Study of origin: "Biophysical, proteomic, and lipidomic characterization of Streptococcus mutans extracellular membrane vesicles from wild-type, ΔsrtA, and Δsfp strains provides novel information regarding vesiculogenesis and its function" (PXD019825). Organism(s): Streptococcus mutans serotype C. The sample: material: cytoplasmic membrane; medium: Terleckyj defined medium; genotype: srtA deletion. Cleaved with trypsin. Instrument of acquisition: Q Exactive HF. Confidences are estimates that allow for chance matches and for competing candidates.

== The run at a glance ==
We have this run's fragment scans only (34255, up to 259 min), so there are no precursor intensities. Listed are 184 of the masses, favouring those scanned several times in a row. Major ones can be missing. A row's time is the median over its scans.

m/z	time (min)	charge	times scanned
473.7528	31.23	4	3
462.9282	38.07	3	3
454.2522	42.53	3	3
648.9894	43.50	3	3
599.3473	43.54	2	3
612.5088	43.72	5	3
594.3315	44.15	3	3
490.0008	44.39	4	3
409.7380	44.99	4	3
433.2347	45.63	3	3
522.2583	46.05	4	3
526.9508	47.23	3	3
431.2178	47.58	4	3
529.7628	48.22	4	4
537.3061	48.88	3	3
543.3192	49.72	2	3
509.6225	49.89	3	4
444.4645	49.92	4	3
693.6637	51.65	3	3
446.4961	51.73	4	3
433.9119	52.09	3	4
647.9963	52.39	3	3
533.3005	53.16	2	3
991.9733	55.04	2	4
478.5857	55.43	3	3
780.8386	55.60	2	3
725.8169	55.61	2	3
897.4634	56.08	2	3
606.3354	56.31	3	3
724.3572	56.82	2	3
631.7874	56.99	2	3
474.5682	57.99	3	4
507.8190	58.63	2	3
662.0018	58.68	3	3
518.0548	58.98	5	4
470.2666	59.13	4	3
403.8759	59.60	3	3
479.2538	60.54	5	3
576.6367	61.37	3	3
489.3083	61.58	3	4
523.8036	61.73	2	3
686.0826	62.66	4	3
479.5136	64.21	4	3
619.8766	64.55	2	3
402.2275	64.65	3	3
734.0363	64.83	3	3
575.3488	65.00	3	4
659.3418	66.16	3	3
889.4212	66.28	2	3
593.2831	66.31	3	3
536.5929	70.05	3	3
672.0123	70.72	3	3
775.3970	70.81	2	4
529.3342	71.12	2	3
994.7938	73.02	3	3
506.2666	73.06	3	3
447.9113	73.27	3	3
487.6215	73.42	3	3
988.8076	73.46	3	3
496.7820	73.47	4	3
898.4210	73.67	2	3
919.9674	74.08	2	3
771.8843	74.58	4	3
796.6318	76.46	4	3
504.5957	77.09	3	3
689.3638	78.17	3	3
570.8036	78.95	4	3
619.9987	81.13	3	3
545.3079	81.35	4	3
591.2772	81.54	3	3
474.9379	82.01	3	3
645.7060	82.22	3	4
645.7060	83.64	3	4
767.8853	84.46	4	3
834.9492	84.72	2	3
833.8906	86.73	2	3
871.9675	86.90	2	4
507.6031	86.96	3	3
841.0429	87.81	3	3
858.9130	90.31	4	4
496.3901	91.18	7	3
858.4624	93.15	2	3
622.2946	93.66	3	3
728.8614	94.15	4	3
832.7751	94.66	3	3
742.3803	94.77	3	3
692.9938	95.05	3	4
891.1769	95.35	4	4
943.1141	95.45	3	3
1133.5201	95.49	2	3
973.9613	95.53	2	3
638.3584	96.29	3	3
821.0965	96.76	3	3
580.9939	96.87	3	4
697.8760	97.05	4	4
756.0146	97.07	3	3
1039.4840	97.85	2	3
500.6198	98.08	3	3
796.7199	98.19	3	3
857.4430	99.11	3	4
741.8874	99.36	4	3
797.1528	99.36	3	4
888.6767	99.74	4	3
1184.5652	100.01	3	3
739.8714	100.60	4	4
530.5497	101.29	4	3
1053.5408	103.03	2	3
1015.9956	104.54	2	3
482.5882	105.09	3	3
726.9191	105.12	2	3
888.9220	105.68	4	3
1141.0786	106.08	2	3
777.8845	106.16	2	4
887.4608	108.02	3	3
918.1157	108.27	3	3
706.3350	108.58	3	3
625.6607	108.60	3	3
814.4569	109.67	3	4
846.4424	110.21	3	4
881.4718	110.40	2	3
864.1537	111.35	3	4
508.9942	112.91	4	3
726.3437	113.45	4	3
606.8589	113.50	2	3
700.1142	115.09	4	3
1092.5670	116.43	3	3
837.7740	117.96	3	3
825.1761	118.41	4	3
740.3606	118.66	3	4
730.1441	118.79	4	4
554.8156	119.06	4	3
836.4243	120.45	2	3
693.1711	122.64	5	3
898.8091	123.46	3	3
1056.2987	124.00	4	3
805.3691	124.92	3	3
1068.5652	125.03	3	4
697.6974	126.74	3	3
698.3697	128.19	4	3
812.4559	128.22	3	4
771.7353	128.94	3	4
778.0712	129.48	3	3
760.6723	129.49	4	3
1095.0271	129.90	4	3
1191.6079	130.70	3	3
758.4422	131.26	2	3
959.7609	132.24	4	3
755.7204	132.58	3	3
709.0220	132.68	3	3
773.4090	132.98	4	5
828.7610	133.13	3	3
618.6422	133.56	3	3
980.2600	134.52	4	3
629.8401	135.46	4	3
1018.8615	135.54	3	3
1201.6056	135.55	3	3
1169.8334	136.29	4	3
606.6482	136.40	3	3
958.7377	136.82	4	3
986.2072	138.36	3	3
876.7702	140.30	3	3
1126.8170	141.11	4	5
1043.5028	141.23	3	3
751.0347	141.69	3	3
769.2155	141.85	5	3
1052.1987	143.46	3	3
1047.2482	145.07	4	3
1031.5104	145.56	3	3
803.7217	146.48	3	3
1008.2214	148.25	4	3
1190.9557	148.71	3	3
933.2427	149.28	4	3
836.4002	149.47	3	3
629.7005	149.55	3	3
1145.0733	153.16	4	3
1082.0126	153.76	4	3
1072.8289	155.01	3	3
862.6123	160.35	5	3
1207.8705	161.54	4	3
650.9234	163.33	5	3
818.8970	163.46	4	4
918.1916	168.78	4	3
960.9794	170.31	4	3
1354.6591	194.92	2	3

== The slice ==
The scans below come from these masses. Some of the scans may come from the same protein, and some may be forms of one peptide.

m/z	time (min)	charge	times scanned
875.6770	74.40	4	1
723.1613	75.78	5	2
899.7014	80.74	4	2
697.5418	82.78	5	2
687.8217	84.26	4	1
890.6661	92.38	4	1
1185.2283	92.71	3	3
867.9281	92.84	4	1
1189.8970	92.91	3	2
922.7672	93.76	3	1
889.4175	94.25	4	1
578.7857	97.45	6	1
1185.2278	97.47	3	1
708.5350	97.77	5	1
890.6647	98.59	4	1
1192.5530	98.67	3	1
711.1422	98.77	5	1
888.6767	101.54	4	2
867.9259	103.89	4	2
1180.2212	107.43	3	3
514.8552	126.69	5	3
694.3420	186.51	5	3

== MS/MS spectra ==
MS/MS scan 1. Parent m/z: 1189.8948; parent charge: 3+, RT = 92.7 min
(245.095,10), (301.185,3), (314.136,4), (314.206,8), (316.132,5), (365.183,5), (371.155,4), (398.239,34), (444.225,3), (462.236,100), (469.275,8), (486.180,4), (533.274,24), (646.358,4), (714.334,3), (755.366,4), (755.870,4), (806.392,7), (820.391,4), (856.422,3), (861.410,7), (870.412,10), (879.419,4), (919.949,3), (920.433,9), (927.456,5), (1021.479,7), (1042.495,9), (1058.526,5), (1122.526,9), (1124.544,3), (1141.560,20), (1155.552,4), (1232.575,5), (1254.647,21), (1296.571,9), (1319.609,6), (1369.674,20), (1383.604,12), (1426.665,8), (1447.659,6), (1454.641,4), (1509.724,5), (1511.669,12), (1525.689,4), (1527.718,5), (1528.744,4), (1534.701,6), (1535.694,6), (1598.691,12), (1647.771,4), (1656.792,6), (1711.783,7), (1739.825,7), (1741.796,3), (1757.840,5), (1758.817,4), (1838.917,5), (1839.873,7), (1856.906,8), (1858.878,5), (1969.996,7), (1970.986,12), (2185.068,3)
Proposed peptide: TIVFNTNHDVLDGTETVISGASC(pam)TTNC(cam)LAPM(ox)AK
Est. probability: 90%
Explained peaks:
245.095 → internal-PM(ox)
301.185 → y3-CH4SO
314.206 → b3
316.132 → internal-APM(ox)
365.183 → y3
398.239 → y4-CH4SO
444.225 → y4-H2O
462.236 → y4
469.275 → y5-CH4SO
533.274 → y5
646.358 → y6
755.366 → b14-H2O++
755.870 → b14-NH3++
806.392 → y7
820.391 → b15-NH3++
870.412 → b16-H2O++
879.419 → b16++
919.949 → b17-H2O++
920.433 → y8
927.456 → b8
1021.479 → y9
1042.495 → b9
1058.526 → y10-CH4SO
1122.526 → y10
1124.544 → b10-NH3
1141.560 → b10
1232.575 → y11-CH4SO
1254.647 → b11
1296.571 → y11
1319.609 → y12-CH4SO
1369.674 → b12
1383.604 → y12
1447.659 → y14-CH4SO
1454.641 → y13
1509.724 → b14-H2O
1511.669 → y14
1534.701 → y15-CH4SO
1535.694 → y15-CH4SO isotope
1598.691 → y15
1647.771 → y16-CH4SO
1656.792 → b15
1711.783 → y16
1739.825 → b16-H2O
1757.840 → b16
1839.873 → b17-NH3
1856.906 → b17
1969.996 → b18
1970.986 → b18 isotope
2185.068 → b21

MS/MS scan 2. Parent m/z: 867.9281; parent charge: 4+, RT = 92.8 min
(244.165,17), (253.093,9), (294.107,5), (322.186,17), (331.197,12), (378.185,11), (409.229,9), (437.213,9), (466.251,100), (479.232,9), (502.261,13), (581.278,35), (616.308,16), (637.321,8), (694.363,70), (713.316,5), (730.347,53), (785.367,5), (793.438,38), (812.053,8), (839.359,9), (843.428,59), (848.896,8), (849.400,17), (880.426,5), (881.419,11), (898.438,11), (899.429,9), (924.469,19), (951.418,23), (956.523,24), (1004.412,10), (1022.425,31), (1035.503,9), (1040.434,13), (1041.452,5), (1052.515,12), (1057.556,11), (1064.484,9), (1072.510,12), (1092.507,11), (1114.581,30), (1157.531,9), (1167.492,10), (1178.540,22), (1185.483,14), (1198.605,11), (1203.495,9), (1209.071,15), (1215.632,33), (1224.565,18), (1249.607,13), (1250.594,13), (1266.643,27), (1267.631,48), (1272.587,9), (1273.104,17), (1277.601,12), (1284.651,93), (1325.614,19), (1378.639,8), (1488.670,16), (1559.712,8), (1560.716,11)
Proposed peptide: ALHDNFSIKEGLMTTIHAYTGDQMVLDGPHR picked at isotope +1
Est. probability: 40%
Other contenders: ALHDN(deam)FSIKEGLMTTIHAYTGDQMVLDGPHR (confidence 5%)
Either deamidation, or the instrument picked a heavier isotope.
Explained peaks, assuming the first:
322.186 → b3
409.229 → y3
437.213 → b4
466.251 → y4
581.278 → y5
694.363 → y6
785.367 → b7
793.438 → y7
848.896 → y15++
849.400 → y15++ isotope
880.426 → b8-H2O
881.419 → b8-NH3
898.438 → b8
924.469 → y8
1035.503 → y9-NH3
1052.515 → y9
1224.565 → y11
1325.614 → y12
1378.639 → b25-H2O++
1488.670 → y13
1559.712 → y14
1560.716 → y14 isotope

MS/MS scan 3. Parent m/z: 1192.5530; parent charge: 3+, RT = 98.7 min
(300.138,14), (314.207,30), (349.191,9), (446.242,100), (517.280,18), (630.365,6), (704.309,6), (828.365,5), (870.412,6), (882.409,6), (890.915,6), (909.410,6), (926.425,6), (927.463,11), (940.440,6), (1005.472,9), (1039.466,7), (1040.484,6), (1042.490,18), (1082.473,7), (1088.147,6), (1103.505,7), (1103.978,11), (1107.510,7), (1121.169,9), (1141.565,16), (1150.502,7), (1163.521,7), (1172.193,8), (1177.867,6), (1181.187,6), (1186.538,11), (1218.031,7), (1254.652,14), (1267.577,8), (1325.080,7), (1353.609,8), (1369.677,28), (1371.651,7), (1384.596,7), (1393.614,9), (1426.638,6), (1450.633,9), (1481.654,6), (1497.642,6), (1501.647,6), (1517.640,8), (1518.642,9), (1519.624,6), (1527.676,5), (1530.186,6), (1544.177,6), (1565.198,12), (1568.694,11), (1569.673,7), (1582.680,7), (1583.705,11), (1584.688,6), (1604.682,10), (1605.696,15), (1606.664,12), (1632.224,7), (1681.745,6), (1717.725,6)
Against scan 1, the neutral mass is about 7.97 Da heavier. Shared peaks include that scan's b3, b8, b9, b10, b11 and b12.
Proposed peptide: TIVFNTNHDVLDGTETVISGASC(cam)TTNC(cam)LAPMAK + a potassium ion in place of a proton (+37.956 Da) (site open)
Est. probability: 90%
Explained peaks:
300.138 → internal-APM
314.207 → b3
349.191 → y3
446.242 → y4
517.280 → y5
630.365 → y6
704.309 → y13-NH3++
882.409 → y17-NH3++
890.915 → y17++
927.463 → b8
1005.472 → y9
1039.466 → b19-NH3++
1042.490 → b9
1088.147 → y30+++
1103.505 → b21-NH3++
1103.978 → y21++
1121.169 → y31+++
1141.565 → b10
1186.538 → p-H2O+++
1218.031 → y23++
1254.652 → b11
1267.577 → y24++
1325.080 → y25++
1353.609 → y12
1369.677 → b12
1384.596 → b26-H2O++
1393.614 → b26++
1450.633 → y27++
1481.654 → y14
1530.186 → b28++
1568.694 → y15
1605.696 → b30-NH3++
1681.745 → y16

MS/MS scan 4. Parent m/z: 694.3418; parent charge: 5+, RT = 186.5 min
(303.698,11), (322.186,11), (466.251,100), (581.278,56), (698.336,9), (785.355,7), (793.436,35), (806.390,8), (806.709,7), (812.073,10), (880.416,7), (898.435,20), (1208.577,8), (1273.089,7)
Proposed peptide: ALHDNFSIKEGLMTTIHAYTGDQMVLDGPHR
Est. probability: 90%
Explained peaks:
322.186 → b3
466.251 → y4
581.278 → y5
785.355 → b7
793.436 → y7
898.435 → b8
1208.577 → b22++

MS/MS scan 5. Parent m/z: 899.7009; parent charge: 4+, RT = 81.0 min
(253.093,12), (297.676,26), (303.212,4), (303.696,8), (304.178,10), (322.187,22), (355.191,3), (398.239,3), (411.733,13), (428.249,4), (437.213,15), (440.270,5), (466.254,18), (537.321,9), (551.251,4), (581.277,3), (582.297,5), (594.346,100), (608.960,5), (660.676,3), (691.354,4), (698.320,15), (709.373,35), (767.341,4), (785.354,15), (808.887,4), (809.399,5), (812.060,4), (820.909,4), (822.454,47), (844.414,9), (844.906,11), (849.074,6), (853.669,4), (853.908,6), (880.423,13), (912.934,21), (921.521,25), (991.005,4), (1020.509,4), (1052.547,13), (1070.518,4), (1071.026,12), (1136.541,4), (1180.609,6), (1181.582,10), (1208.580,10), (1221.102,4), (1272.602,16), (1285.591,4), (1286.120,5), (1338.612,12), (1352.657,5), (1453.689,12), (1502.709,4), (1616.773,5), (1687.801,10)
Compared with scan 4, the neutral mass is about 128.10 Da heavier. The peaks in common include that scan's b3, b7 and b22++. Shifted by that mass: scan 4's y4 to 594.346 (y5 here), y5 to 709.373 (y6 here), y7 to 921.521 (y8 here).
Proposed peptide: ALHDNFSIKEGLMTTIHAYTGDQMVLDGPHRK
Est. probability: 99%
Explained peaks:
253.093 → internal-HD
297.676 → y5++
303.212 → y2
304.178 → b3-H2O
322.187 → b3
355.191 → y6++
411.733 → y7++
428.249 → internal-IKEG
437.213 → b4
440.270 → y3
537.321 → y4
551.251 → b5
582.297 → y10-NH3++
594.346 → y5
608.960 → y16+++
660.676 → b18+++
691.354 → y6-H2O
698.320 → b6
709.373 → y6
767.341 → b7-H2O
785.354 → b7
808.887 → y14++
820.909 → b15-H2O++
822.454 → y7
844.414 → y15++
853.669 → y30++++
880.423 → b8-H2O
912.934 → y16++
921.521 → y8
1020.509 → b28+++
1052.547 → y9
1070.518 → y19++
1180.609 → y10
1208.580 → b22++
1221.102 → y22++
1272.602 → b23++
1352.657 → y12
1453.689 → y13
1616.773 → y14
1687.801 → y15

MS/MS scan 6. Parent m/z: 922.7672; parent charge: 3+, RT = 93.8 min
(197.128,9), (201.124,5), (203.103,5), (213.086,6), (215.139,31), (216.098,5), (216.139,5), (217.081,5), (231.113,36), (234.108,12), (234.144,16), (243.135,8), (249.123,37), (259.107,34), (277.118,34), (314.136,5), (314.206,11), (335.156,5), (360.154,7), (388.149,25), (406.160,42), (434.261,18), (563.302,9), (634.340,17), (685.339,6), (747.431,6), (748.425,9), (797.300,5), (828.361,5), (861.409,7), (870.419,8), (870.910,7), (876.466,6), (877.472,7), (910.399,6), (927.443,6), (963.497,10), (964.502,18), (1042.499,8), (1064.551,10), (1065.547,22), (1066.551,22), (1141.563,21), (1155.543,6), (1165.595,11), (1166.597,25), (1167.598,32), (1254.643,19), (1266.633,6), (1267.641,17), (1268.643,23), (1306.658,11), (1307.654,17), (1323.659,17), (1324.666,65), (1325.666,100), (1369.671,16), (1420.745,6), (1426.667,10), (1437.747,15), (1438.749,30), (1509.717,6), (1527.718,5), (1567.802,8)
Against scan 3, the neutral mass is about 809.36 Da lighter. Recurring here: that scan's b3, b9, b10, b11 and b12.
Proposed peptide: TIVFNTNHDVLDGTETVISGASC(cam)TTN
Est. probability: 90%
Explained peaks:
197.128 → b2-H2O
215.139 → b2
216.098 → y2-H2O
217.081 → y2-NH3
234.108 → y2
314.206 → b3
335.156 → y3
685.339 → b12++
797.300 → y8
870.419 → b16-H2O++
870.910 → b16-NH3++
910.399 → y9
1042.499 → b9
1141.563 → b10
1254.643 → b11
1369.671 → b12
1509.717 → b14-H2O

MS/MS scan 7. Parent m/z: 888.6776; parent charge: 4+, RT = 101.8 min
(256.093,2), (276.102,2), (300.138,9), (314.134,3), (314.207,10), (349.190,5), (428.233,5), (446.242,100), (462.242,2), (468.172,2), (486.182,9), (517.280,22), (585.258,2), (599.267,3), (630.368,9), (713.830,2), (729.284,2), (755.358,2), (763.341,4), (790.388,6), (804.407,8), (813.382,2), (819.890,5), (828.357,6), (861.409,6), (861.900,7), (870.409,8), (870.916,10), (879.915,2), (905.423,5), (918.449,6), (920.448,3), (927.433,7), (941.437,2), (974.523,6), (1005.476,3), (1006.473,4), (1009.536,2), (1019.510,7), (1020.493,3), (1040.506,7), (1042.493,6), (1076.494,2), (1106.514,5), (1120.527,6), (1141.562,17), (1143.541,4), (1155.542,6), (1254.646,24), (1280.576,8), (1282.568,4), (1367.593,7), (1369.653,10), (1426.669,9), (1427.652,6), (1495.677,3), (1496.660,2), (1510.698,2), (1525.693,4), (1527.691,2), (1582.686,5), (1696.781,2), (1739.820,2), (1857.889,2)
Relative to scan 1, the neutral mass is about 15.98 Da lighter. The peaks in common include scan 1's b3, b9, b10, b11 and b12. Moved by the same mass: scan 1's y5 to 517.280, y6 to 630.368, y11 to 1280.576, y12 to 1367.593, y14 to 1495.677.
Proposed peptide: TIVFNTNHDVLDGTETVISGASC(cam)TTNC(pam)LAPMAK
Est. probability: 90%
Explained peaks:
300.138 → internal-APM
314.207 → b3
349.190 → y3
428.233 → y4-H2O
446.242 → y4
517.280 → y5
630.368 → y6
755.358 → b14-H2O++
804.407 → y7
819.890 → b15-H2O++
870.409 → b16-H2O++
870.916 → b16-NH3++
918.449 → y8
920.448 → b17-NH3++
1019.510 → y9
1020.493 → b19-NH3++
1042.493 → b9
1141.562 → b10
1254.646 → b11
1280.576 → y11
1367.593 → y12
1369.653 → b12
1495.677 → y14
1510.698 → b14-NH3
1582.686 → y15
1739.820 → b16-H2O

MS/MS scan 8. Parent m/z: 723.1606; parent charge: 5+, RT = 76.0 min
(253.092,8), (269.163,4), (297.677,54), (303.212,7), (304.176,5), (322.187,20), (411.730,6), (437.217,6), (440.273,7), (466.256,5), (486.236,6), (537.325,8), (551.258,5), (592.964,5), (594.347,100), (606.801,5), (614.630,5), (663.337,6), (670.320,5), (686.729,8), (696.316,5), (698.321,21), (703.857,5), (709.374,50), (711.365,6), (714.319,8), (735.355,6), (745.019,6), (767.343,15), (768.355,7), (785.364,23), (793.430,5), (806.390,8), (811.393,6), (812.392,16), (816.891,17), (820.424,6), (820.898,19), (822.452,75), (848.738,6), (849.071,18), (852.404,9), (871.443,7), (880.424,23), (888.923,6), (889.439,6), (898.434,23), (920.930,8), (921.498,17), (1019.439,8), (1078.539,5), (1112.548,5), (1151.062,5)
Relative to scan 5, the neutral mass is about 15.99 Da heavier. Shared peaks include scan 5's y2, y3, y4, y5, y5++, y6, y7 and y7++. Shifted by that mass, divided by the ion's charge: scan 5's y14++ to 816.891, y15++ to 852.404, y16++ to 920.930.
Proposed peptide: ALHDNFSIKEGLMTTIHAYTGDQM(ox)VLDGPHRK
Est. probability: 99%
Explained peaks:
253.092 → internal-HD
269.163 → y4++
297.677 → y5++
303.212 → y2
304.176 → b3-H2O
322.187 → b3
411.730 → y7++
437.217 → b4
440.273 → y3
486.236 → b13+++
537.325 → y4
551.258 → b5
594.347 → y5
606.801 → b11++
663.337 → b12++
698.321 → b6
709.374 → y6
735.355 → y13++
767.343 → b7-H2O
785.364 → b7
816.891 → y14++
820.898 → b15-H2O++
822.452 → y7
848.738 → b23+++
852.404 → y15++
880.424 → b8-H2O
898.434 → b8
920.930 → y16++
1078.539 → y19++
1151.062 → b21++

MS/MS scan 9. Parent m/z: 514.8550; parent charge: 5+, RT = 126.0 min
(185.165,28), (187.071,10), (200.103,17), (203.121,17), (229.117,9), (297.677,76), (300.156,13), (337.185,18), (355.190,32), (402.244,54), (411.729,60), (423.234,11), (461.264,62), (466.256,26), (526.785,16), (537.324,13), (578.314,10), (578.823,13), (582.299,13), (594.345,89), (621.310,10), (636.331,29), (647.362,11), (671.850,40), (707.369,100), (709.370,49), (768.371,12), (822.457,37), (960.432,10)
Against scan 5, this peptide measures about 1025.54 Da lighter. The peaks in common include scan 5's y4, y5, y5++, y6, y6++, y7 and y7++.
Proposed peptide: EGLMTTIHAYTGDQMVLDGPHRK
Est. probability: 90%
Explained peaks:
187.071 → b2
229.117 → internal-LD
297.677 → y5++
300.156 → b3
355.190 → y6++
411.729 → y7++
423.234 → internal-TIHA
461.264 → y8++
526.785 → y9++
537.324 → y4
582.299 → y10-NH3++
594.345 → y5
709.370 → y6
822.457 → y7

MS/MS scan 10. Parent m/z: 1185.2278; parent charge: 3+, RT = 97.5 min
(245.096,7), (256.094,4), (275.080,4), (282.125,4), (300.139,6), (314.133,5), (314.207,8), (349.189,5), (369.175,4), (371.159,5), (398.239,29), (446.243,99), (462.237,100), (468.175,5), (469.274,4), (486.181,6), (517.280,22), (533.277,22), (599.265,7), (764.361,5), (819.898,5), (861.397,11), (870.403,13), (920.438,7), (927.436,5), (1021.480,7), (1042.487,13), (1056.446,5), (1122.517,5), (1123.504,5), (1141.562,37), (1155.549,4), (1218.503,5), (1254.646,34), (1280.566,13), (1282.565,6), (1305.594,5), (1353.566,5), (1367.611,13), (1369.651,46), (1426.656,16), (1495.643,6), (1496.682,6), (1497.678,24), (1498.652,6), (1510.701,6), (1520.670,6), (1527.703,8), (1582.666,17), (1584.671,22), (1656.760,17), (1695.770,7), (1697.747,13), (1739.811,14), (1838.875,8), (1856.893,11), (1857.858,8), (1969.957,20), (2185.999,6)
Relative to scan 1, the neutral mass is about 14.00 Da lighter. Recurring here: that scan's b15, b17, b18, y4, y5, y8, y9 and y10. Shifted by that mass: that scan's y11 to 1282.565, y14 to 1497.678, y15 to 1584.671, y16 to 1697.747.
Proposed peptide: TIVFNTNHDVLDGTETVISGASC(cam)TTNC(cam)LAPM(ox)AK
Est. probability: 99%
Explained peaks:
245.096 → internal-PM(ox)
275.080 → internal-NC(cam)
314.207 → b3
398.239 → y4-CH4SO
462.237 → y4
469.274 → y5-CH4SO
533.277 → y5
764.361 → b14++
819.898 → b15-H2O++
870.403 → b16-H2O++
920.438 → y8
1021.480 → y9
1042.487 → b9
1122.517 → y10
1141.562 → b10
1254.646 → b11
1282.565 → y11
1305.594 → y25-NH3++
1369.651 → b12
1497.678 → y14
1510.701 → b14-NH3
1520.670 → y15-CH4SO
1584.671 → y15
1656.760 → b15
1695.770 → b32-NH3++
1697.747 → y16
1739.811 → b16-H2O
1838.875 → b17-H2O
1856.893 → b17
1969.957 → b18

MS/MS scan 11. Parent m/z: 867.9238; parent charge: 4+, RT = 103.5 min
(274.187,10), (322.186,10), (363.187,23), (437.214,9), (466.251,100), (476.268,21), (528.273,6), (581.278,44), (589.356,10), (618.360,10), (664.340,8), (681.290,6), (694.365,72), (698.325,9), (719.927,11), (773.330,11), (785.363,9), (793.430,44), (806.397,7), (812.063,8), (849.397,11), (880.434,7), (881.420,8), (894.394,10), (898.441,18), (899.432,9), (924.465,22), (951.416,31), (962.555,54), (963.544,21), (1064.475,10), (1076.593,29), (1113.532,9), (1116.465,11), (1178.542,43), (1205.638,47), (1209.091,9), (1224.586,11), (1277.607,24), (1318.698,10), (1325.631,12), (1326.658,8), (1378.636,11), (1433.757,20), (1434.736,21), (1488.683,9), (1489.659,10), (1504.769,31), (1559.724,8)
Proposed peptide: ALHDNFSIKEGLMTTIHAYTGDQMVLDGPHR picked at isotope +1
Est. probability: 70%
Explained peaks:
322.186 → b3
437.214 → b4
466.251 → y4
581.278 → y5
681.290 → b6-NH3
694.365 → y6
698.325 → b6
785.363 → b7
793.430 → y7
880.434 → b8-H2O
881.420 → b8-NH3
898.441 → b8
924.465 → y8
1224.586 → y11
1325.631 → y12
1488.683 → y13
1559.724 → y14

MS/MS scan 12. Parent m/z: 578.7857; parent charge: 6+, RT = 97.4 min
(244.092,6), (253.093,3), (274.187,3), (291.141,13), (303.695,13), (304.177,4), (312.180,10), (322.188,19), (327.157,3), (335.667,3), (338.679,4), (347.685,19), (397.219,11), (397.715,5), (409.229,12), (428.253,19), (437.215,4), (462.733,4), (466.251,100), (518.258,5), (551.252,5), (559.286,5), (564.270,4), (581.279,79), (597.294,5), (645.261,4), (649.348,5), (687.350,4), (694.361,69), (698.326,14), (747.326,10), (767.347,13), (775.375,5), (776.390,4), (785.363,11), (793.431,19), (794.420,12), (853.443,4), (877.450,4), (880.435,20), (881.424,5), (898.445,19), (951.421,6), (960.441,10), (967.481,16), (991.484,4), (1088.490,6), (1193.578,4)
The same neutral mass as scan 4, at another charge, but 89 min earlier. Recurring here: that scan's b3, b7, b8, y4, y5 and y7.
Proposed peptide: ALHDNFSIKEGLMTTIHAYTGDQMVLDGPHR
Est. probability: 90%
Explained peaks:
244.092 → internal-DQ
253.093 → internal-HD
291.141 → y5++
304.177 → b3-H2O
312.180 → y2
322.188 → b3
338.679 → y6-H2O++
347.685 → y6++
397.219 → y7++
409.229 → y3
428.253 → internal-IKEG
437.215 → b4
462.733 → y8++
466.251 → y4
518.258 → y9-NH3++
551.252 → b5
581.279 → y5
694.361 → y6
698.326 → b6
767.347 → b7-H2O
776.390 → y7-NH3
785.363 → b7
793.431 → y7
877.450 → b16-H2O++
880.435 → b8-H2O
881.424 → b8-NH3
898.445 → b8

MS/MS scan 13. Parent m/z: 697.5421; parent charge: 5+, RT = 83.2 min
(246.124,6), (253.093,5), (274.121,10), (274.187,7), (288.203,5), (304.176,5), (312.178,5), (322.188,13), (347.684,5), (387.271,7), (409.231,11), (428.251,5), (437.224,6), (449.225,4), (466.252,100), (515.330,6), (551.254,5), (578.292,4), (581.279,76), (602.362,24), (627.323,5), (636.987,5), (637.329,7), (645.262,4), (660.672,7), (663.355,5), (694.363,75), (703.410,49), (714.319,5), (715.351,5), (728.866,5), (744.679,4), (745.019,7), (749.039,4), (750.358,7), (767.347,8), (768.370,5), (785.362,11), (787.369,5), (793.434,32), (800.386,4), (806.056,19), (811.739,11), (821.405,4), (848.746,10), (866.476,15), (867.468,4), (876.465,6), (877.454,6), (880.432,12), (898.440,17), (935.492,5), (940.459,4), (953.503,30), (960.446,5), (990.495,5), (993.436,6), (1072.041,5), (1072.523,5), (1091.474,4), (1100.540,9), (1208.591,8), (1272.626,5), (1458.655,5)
Compared with scan 4, this peptide measures about 16.00 Da heavier. Recurring here: that scan's b3, b7, b8, b22++, y4, y5 and y7.
Proposed peptide: ALHDNFSIKEGLMTTIHAYTGDQM(ox)VLDGPHR
Est. probability: 98%
Explained peaks:
253.093 → internal-HD
304.176 → b3-H2O
312.178 → y2
322.188 → b3
347.684 → y6++
409.231 → y3
428.251 → internal-IKEG
449.225 → y4-NH3
466.252 → y4
551.254 → b5
578.292 → b10++
581.279 → y5
636.987 → b17+++
660.672 → b18+++
663.355 → b12++
694.363 → y6
728.866 → b13++
767.347 → b7-H2O
785.362 → b7
793.434 → y7
806.056 → b22+++
821.405 → b15-NH3++
848.746 → b23+++
876.465 → y8-CH4SO
877.454 → b16-H2O++
880.432 → b8-H2O
898.440 → b8
940.459 → y8
990.495 → b18++
1072.041 → b19++
1100.540 → y29+++
1208.591 → b22++
1272.626 → b23++
Probably co-isolated: VVSWYDNEM(ox)SYTSQLVR/3 at m/z 698.32, with y2 274.187, y3 387.271, y4 515.330, y5 602.362, y6 703.410, y7 866.476, y8 953.503, b8 993.436, y12 1458.655

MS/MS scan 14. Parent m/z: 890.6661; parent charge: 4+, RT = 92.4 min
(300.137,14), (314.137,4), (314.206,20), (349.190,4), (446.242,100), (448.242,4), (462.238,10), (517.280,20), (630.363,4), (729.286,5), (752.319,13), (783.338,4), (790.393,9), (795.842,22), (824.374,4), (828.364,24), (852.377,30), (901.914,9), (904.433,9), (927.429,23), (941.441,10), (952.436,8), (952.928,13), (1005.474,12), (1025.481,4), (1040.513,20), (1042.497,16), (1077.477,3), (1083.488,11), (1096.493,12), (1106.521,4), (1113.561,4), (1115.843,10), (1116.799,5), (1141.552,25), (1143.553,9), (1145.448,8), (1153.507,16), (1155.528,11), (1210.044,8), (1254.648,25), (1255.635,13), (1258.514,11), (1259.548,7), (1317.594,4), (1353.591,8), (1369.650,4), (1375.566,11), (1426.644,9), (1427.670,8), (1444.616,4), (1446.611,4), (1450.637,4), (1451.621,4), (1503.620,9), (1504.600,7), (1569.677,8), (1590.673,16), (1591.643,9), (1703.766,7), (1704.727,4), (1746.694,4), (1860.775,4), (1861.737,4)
Proposed peptide: none found

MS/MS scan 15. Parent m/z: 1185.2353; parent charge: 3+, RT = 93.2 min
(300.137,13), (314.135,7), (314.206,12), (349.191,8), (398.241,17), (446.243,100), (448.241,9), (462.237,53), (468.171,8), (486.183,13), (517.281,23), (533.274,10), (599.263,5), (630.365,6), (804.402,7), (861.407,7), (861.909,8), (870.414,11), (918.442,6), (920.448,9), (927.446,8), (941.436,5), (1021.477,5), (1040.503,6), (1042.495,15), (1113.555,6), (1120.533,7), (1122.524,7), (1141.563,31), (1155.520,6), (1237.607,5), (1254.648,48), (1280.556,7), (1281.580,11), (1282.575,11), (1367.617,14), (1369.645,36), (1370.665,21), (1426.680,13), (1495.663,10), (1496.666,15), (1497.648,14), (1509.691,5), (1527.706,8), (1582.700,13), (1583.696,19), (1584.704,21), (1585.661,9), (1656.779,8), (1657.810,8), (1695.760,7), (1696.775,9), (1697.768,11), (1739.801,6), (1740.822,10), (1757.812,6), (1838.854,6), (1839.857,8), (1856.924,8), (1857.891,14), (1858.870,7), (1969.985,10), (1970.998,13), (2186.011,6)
Same precursor as scan 10, but 4 min earlier. Recurring here: scan 10's y5, y8, y9, y10, y11, y14, y15 and y16.
Proposed peptide: TIVFNTNHDVLDGTETVISGASC(cam)TTNC(cam)LAPM(ox)AK
Est. probability: 90%
Explained peaks:
314.206 → b3
398.241 → y4-CH4SO
462.237 → y4
533.274 → y5
870.414 → b16-H2O++
920.448 → y8
1021.477 → y9
1042.495 → b9
1122.524 → y10
1141.563 → b10
1237.607 → b11-NH3
1254.648 → b11
1282.575 → y11
1426.680 → b13
1497.648 → y14
1584.704 → y15
1656.779 → b15
1695.760 → b32-NH3++
1697.768 → y16
1739.801 → b16-H2O
1740.822 → b16-NH3
1757.812 → b16
1839.857 → b17-NH3
1856.924 → b17
1969.985 → b18
1970.998 → b18 isotope

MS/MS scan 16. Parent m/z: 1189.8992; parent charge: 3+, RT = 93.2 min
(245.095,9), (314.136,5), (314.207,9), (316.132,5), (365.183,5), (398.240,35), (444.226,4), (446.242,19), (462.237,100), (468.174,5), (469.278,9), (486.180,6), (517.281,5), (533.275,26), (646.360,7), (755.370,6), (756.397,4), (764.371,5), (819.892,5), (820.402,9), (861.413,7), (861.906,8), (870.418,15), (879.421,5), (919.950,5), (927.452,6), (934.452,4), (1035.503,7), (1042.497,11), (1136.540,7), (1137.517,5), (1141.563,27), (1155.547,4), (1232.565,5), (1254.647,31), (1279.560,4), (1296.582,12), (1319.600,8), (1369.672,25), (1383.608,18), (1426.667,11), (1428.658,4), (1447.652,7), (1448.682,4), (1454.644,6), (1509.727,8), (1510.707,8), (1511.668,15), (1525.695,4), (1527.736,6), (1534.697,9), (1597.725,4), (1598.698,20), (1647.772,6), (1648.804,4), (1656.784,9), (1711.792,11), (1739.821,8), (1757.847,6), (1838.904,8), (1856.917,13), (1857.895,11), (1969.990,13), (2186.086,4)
The same precursor as scan 1. Recurring here: that scan's y5, y6, y11, y12, y13, y14, y15 and y16.
Proposed peptide: TIVFNTNHDVLDGTETVISGASC(pam)TTNC(cam)LAPM(ox)AK
Est. probability: 70%
Explained peaks:
245.095 → internal-PM(ox)
314.207 → b3
316.132 → internal-APM(ox)
365.183 → y3
398.240 → y4-CH4SO
444.226 → y4-H2O
462.237 → y4
469.278 → y5-CH4SO
533.275 → y5
646.360 → y6
755.370 → b14-H2O++
764.371 → b14++
819.892 → b15-H2O++
870.418 → b16-H2O++
879.421 → b16++
919.950 → b17-H2O++
1042.497 → b9
1141.563 → b10
1254.647 → b11
1279.560 → y11-NH3
1296.582 → y11
1319.600 → y12-CH4SO
1369.672 → b12
1383.608 → y12
1454.644 → y13
1509.727 → b14-H2O
1510.707 → b14-NH3
1511.668 → y14
1527.736 → b14
1534.697 → y15-CH4SO
1598.698 → y15
1647.772 → y16-CH4SO
1656.784 → b15
1711.792 → y16
1739.821 → b16-H2O
1757.847 → b16
1838.904 → b17-H2O
1856.917 → b17
1969.990 → b18

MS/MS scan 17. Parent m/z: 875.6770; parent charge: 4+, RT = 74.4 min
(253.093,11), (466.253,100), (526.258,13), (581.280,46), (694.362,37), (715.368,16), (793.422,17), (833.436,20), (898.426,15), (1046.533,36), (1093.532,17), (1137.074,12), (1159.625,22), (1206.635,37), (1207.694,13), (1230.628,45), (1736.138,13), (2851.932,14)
Relative to scan 13, the neutral mass is about 16.00 Da heavier. Recurring here: scan 13's b8, y4, y5, y6 and y7.
Proposed peptide: ALHDNFSIKEGLM(ox)TTIHAYTGDQM(ox)VLDGPHR
Est. probability: 60%
Explained peaks:
253.093 → internal-HD
466.253 → y4
526.258 → y9-NH3++
581.280 → y5
694.362 → y6
793.422 → y7
898.426 → b8

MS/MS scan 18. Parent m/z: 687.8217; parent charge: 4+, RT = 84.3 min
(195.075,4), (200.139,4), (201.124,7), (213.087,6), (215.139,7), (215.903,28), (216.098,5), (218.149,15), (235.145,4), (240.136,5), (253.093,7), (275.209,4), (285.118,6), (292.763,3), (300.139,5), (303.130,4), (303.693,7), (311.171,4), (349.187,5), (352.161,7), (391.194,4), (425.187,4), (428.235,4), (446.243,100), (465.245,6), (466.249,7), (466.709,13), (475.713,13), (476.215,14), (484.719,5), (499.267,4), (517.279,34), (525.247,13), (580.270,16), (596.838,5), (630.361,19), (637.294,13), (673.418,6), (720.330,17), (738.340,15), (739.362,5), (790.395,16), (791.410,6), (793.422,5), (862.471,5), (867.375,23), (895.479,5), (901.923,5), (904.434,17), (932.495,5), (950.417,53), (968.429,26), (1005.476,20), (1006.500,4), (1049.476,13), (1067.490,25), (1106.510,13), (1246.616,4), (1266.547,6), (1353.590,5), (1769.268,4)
Compared with scan 7, the neutral mass is about 803.42 Da lighter. Shared peaks include that scan's y3, y4, y5 and y6.
Proposed peptide: HDVLDGTETVISGASC(cam)TTNC(cam)LAPMAK
Est. probability: 99%
Explained peaks:
200.139 → y2-H2O
201.124 → y2-NH3
216.098 → internal-TN
218.149 → y2
253.093 → b2
300.139 → internal-APM
303.130 → internal-SGAS
349.187 → y3
352.161 → b3
425.187 → b8-H2O++
446.243 → y4
465.245 → b4
475.713 → b9-H2O++
476.215 → b9-H2O++ isotope
484.719 → b9++
517.279 → y5
525.247 → b10-H2O++
580.270 → b5
630.361 → y6
637.294 → b6
720.330 → b7-H2O
738.340 → b7
790.395 → y7
867.375 → b8
904.434 → y8
950.417 → b9-H2O
968.429 → b9
1005.476 → y9
1049.476 → b10-H2O
1067.490 → b10
1266.547 → y11
1353.590 → y12

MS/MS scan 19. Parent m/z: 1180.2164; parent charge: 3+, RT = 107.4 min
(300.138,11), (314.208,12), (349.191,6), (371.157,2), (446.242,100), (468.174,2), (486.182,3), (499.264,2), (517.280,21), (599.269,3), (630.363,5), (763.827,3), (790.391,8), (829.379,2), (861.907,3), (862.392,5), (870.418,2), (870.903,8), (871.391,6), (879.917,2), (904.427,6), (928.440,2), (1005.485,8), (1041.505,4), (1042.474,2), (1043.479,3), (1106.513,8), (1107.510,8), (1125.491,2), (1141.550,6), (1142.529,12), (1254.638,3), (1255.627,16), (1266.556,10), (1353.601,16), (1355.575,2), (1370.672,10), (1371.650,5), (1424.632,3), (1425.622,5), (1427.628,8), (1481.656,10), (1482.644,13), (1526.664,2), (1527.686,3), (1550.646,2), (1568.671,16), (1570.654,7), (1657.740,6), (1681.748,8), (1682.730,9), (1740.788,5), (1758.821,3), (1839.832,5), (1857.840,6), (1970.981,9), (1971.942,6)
Proposed peptide: TIVFN(deam)TNHDVLDGTETVISGASC(cam)TTNC(cam)LAPMAK
Est. probability: 50%
Other contenders: TIVFNTN(deam)HDVLDGTETVISGASC(cam)TTNC(cam)LAPMAK (confidence 45%)
The site of the modification is ambiguous.
Explained peaks, assuming the first:
300.138 → internal-APM
314.208 → b3
349.191 → y3
446.242 → y4
517.280 → y5
630.363 → y6
790.391 → y7
829.379 → b15++
870.903 → b16-H2O++
871.391 → b16-NH3++
879.917 → b16++
904.427 → y8
928.440 → b8
1005.485 → y9
1043.479 → b9
1106.513 → y10
1107.510 → y10 isotope
1142.529 → b10
1255.627 → b11
1266.556 → y11
1353.601 → y12
1370.672 → b12
1424.632 → y13
1481.656 → y14
1550.646 → y15-H2O
1568.671 → y15
1657.740 → b15
1681.748 → y16
1740.788 → b16-H2O
1758.821 → b16
1970.981 → b18

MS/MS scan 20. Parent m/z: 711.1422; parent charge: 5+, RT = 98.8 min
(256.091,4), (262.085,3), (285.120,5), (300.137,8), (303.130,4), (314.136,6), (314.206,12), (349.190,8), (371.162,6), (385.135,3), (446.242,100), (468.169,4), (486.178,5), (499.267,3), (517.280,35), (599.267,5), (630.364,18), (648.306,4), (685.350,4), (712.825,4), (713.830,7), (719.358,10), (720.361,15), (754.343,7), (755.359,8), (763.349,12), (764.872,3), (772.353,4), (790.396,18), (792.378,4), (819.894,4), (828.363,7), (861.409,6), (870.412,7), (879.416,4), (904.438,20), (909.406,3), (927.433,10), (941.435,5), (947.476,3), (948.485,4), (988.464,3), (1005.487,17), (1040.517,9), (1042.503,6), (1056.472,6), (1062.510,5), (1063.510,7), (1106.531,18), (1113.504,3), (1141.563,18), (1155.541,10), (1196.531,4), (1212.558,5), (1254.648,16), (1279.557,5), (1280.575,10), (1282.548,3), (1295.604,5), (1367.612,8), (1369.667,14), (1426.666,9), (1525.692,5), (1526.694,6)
The same neutral mass as scan 7, in a different charge state, but 3 min earlier. A modification may sit on another residue here, which would move the fragments between the two sites. The peaks in common include scan 7's b11, b12, y3, y4, y5, y6, y11 and y12.
Proposed peptide: TIVFNTNHDVLDGTETVISGASC(pam)TTNC(cam)LAPMAK
Est. probability: 75%
Explained peaks:
262.085 → internal-SC(pam)
300.137 → internal-APM
303.130 → internal-SGAS
314.206 → b3
349.190 → y3
446.242 → y4
517.280 → y5
630.364 → y6
819.894 → b15-H2O++
870.412 → b16-H2O++
879.416 → b16++
904.438 → y8
988.464 → y9-NH3
1005.487 → y9
1042.503 → b9
1063.510 → y20++
1106.531 → y10
1141.563 → b10
1254.648 → b11
1280.575 → y11
1367.612 → y12
1369.667 → b12

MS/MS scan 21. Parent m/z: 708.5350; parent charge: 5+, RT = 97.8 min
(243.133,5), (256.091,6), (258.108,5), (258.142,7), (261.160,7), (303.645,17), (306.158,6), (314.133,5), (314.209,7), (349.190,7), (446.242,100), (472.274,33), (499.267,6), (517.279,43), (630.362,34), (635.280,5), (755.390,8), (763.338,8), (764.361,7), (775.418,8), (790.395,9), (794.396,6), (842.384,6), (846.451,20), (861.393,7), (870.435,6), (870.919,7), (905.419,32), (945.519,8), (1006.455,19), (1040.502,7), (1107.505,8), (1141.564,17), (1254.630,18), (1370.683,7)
Relative to scan 7, this peptide measures about 13.04 Da lighter. The peaks in common include that scan's b3, b10, b11, y3, y4, y5 and y6. Moved by the same mass: scan 7's y8 to 905.419, y9 to 1006.455.
Proposed peptide: TIVFNTNHDVLDGTETVISGASC(cam)TTN(deam)C(cam)LAPMAK
Est. probability: 90%
Explained peaks:
258.142 → internal-ISG
314.209 → b3
349.190 → y3
446.242 → y4
517.279 → y5
630.362 → y6
764.361 → b14++
790.395 → b7
870.919 → b16-NH3++
905.419 → y8
1006.455 → y9
1107.505 → y10
1141.564 → b10
1254.630 → b11

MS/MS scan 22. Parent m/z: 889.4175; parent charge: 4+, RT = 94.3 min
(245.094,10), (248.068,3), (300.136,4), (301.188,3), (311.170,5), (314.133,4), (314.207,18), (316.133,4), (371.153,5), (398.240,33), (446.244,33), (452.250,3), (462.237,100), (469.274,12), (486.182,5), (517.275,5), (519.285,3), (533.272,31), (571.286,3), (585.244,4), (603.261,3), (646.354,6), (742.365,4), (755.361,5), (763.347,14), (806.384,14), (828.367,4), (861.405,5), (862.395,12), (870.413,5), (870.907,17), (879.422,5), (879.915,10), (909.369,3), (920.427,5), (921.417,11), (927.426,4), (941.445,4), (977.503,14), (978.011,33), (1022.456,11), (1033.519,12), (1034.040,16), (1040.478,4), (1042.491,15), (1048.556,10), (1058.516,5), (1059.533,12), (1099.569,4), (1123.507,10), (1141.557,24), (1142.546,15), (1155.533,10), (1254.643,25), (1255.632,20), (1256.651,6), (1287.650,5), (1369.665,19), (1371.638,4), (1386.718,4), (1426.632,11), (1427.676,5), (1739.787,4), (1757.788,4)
Relative to scan 15, the neutral mass is about 0.96 Da heavier. Recurring here: that scan's b3, b9, b10, b11, y4 and y5. Shifted by that mass: scan 15's y8 to 921.417, y9 to 1022.456.
Proposed peptide: TIVFNTNHDVLDGTETVISGASC(cam)TTN(deam)C(cam)LAPM(ox)AK
Est. probability: 85%
Explained peaks:
245.094 → internal-PM(ox)
248.068 → internal-SC(cam)
301.188 → y3-CH4SO
314.207 → b3
316.133 → internal-APM(ox)
398.240 → y4-CH4SO
462.237 → y4
469.274 → y5-CH4SO
533.272 → y5
571.286 → b10++
646.354 → y6
755.361 → b14-H2O++
806.384 → y7
870.413 → b16-H2O++
870.907 → b16-NH3++
879.422 → b16++
920.427 → b17-NH3++
921.417 → y8
1022.456 → y9
1042.491 → b9
1123.507 → y10
1141.557 → b10
1254.643 → b11
1369.665 → b12

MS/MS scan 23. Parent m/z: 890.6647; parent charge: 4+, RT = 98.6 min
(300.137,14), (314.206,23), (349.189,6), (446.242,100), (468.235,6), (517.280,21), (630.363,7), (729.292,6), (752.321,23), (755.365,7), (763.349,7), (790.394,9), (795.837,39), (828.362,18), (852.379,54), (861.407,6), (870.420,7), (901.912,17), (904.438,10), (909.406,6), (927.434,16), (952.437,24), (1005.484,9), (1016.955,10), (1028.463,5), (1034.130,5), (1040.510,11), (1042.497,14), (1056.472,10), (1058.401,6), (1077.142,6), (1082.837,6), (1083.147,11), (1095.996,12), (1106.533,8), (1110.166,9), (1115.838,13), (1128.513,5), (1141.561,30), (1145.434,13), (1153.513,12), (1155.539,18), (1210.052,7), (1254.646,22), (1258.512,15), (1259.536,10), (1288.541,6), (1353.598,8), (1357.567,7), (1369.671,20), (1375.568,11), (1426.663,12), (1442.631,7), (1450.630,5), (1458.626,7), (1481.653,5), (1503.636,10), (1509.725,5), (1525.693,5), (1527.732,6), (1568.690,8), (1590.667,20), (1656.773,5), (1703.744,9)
Proposed peptide: unknown

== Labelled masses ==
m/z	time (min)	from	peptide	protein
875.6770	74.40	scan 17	ALHDNFSIKEGLM(ox)TTIHAYTGDQM(ox)VLDGPHR (uncertain)	gapC, if the peptide is right
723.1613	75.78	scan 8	ALHDNFSIKEGLMTTIHAYTGDQM(ox)VLDGPHRK	gapC
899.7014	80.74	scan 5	ALHDNFSIKEGLMTTIHAYTGDQMVLDGPHRK	gapC
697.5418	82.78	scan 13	ALHDNFSIKEGLMTTIHAYTGDQM(ox)VLDGPHR	gapC
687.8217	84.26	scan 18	HDVLDGTETVISGASC(cam)TTNC(cam)LAPMAK	gapC
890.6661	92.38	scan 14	no label	-
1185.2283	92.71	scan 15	TIVFNTNHDVLDGTETVISGASC(cam)TTNC(cam)LAPM(ox)AK	gapC
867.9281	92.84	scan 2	ALHDNFSIKEGLMTTIHAYTGDQMVLDGPHR picked at isotope +1 (only a guess)	gapC, if the peptide is right
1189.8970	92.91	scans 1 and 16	TIVFNTNHDVLDGTETVISGASC(pam)TTNC(cam)LAPM(ox)AK	gapC
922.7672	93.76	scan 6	TIVFNTNHDVLDGTETVISGASC(cam)TTN	gapC
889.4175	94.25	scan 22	TIVFNTNHDVLDGTETVISGASC(cam)TTN(deam)C(cam)LAPM(ox)AK	gapC
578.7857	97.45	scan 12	ALHDNFSIKEGLMTTIHAYTGDQMVLDGPHR	gapC
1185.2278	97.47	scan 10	TIVFNTNHDVLDGTETVISGASC(cam)TTNC(cam)LAPM(ox)AK	gapC
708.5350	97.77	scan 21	TIVFNTNHDVLDGTETVISGASC(cam)TTN(deam)C(cam)LAPMAK	gapC
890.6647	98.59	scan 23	no label	-
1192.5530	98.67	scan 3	TIVFNTNHDVLDGTETVISGASC(cam)TTNC(cam)LAPMAK with a potassium ion in place of a proton (+37.956 Da); the site is not settled	gapC
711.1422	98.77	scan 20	TIVFNTNHDVLDGTETVISGASC(pam)TTNC(cam)LAPMAK (uncertain)	gapC, if the peptide is right
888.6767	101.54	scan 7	TIVFNTNHDVLDGTETVISGASC(cam)TTNC(pam)LAPMAK	gapC
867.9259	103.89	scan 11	ALHDNFSIKEGLMTTIHAYTGDQMVLDGPHR picked at isotope +1 (uncertain)	gapC, if the peptide is right
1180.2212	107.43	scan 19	TIVFN(deam)TNHDVLDGTETVISGASC(cam)TTNC(cam)LAPMAK (site uncertain)	gapC
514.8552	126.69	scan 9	EGLMTTIHAYTGDQMVLDGPHRK	gapC
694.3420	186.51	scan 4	ALHDNFSIKEGLMTTIHAYTGDQMVLDGPHR	gapC

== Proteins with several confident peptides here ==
- Scans 1, 3, 4, 5, 6, 7, 8, 9, 10, 12, 13, 15, 18, 19, 21 and 22: 6 peptides of Glyceraldehyde-3-phosphate dehydrogenase (gapC, Q8DVV3). These scans cover residues 131-195 of its 337 residues. Scans 2, 11, 16, 17 and 20 may belong here too.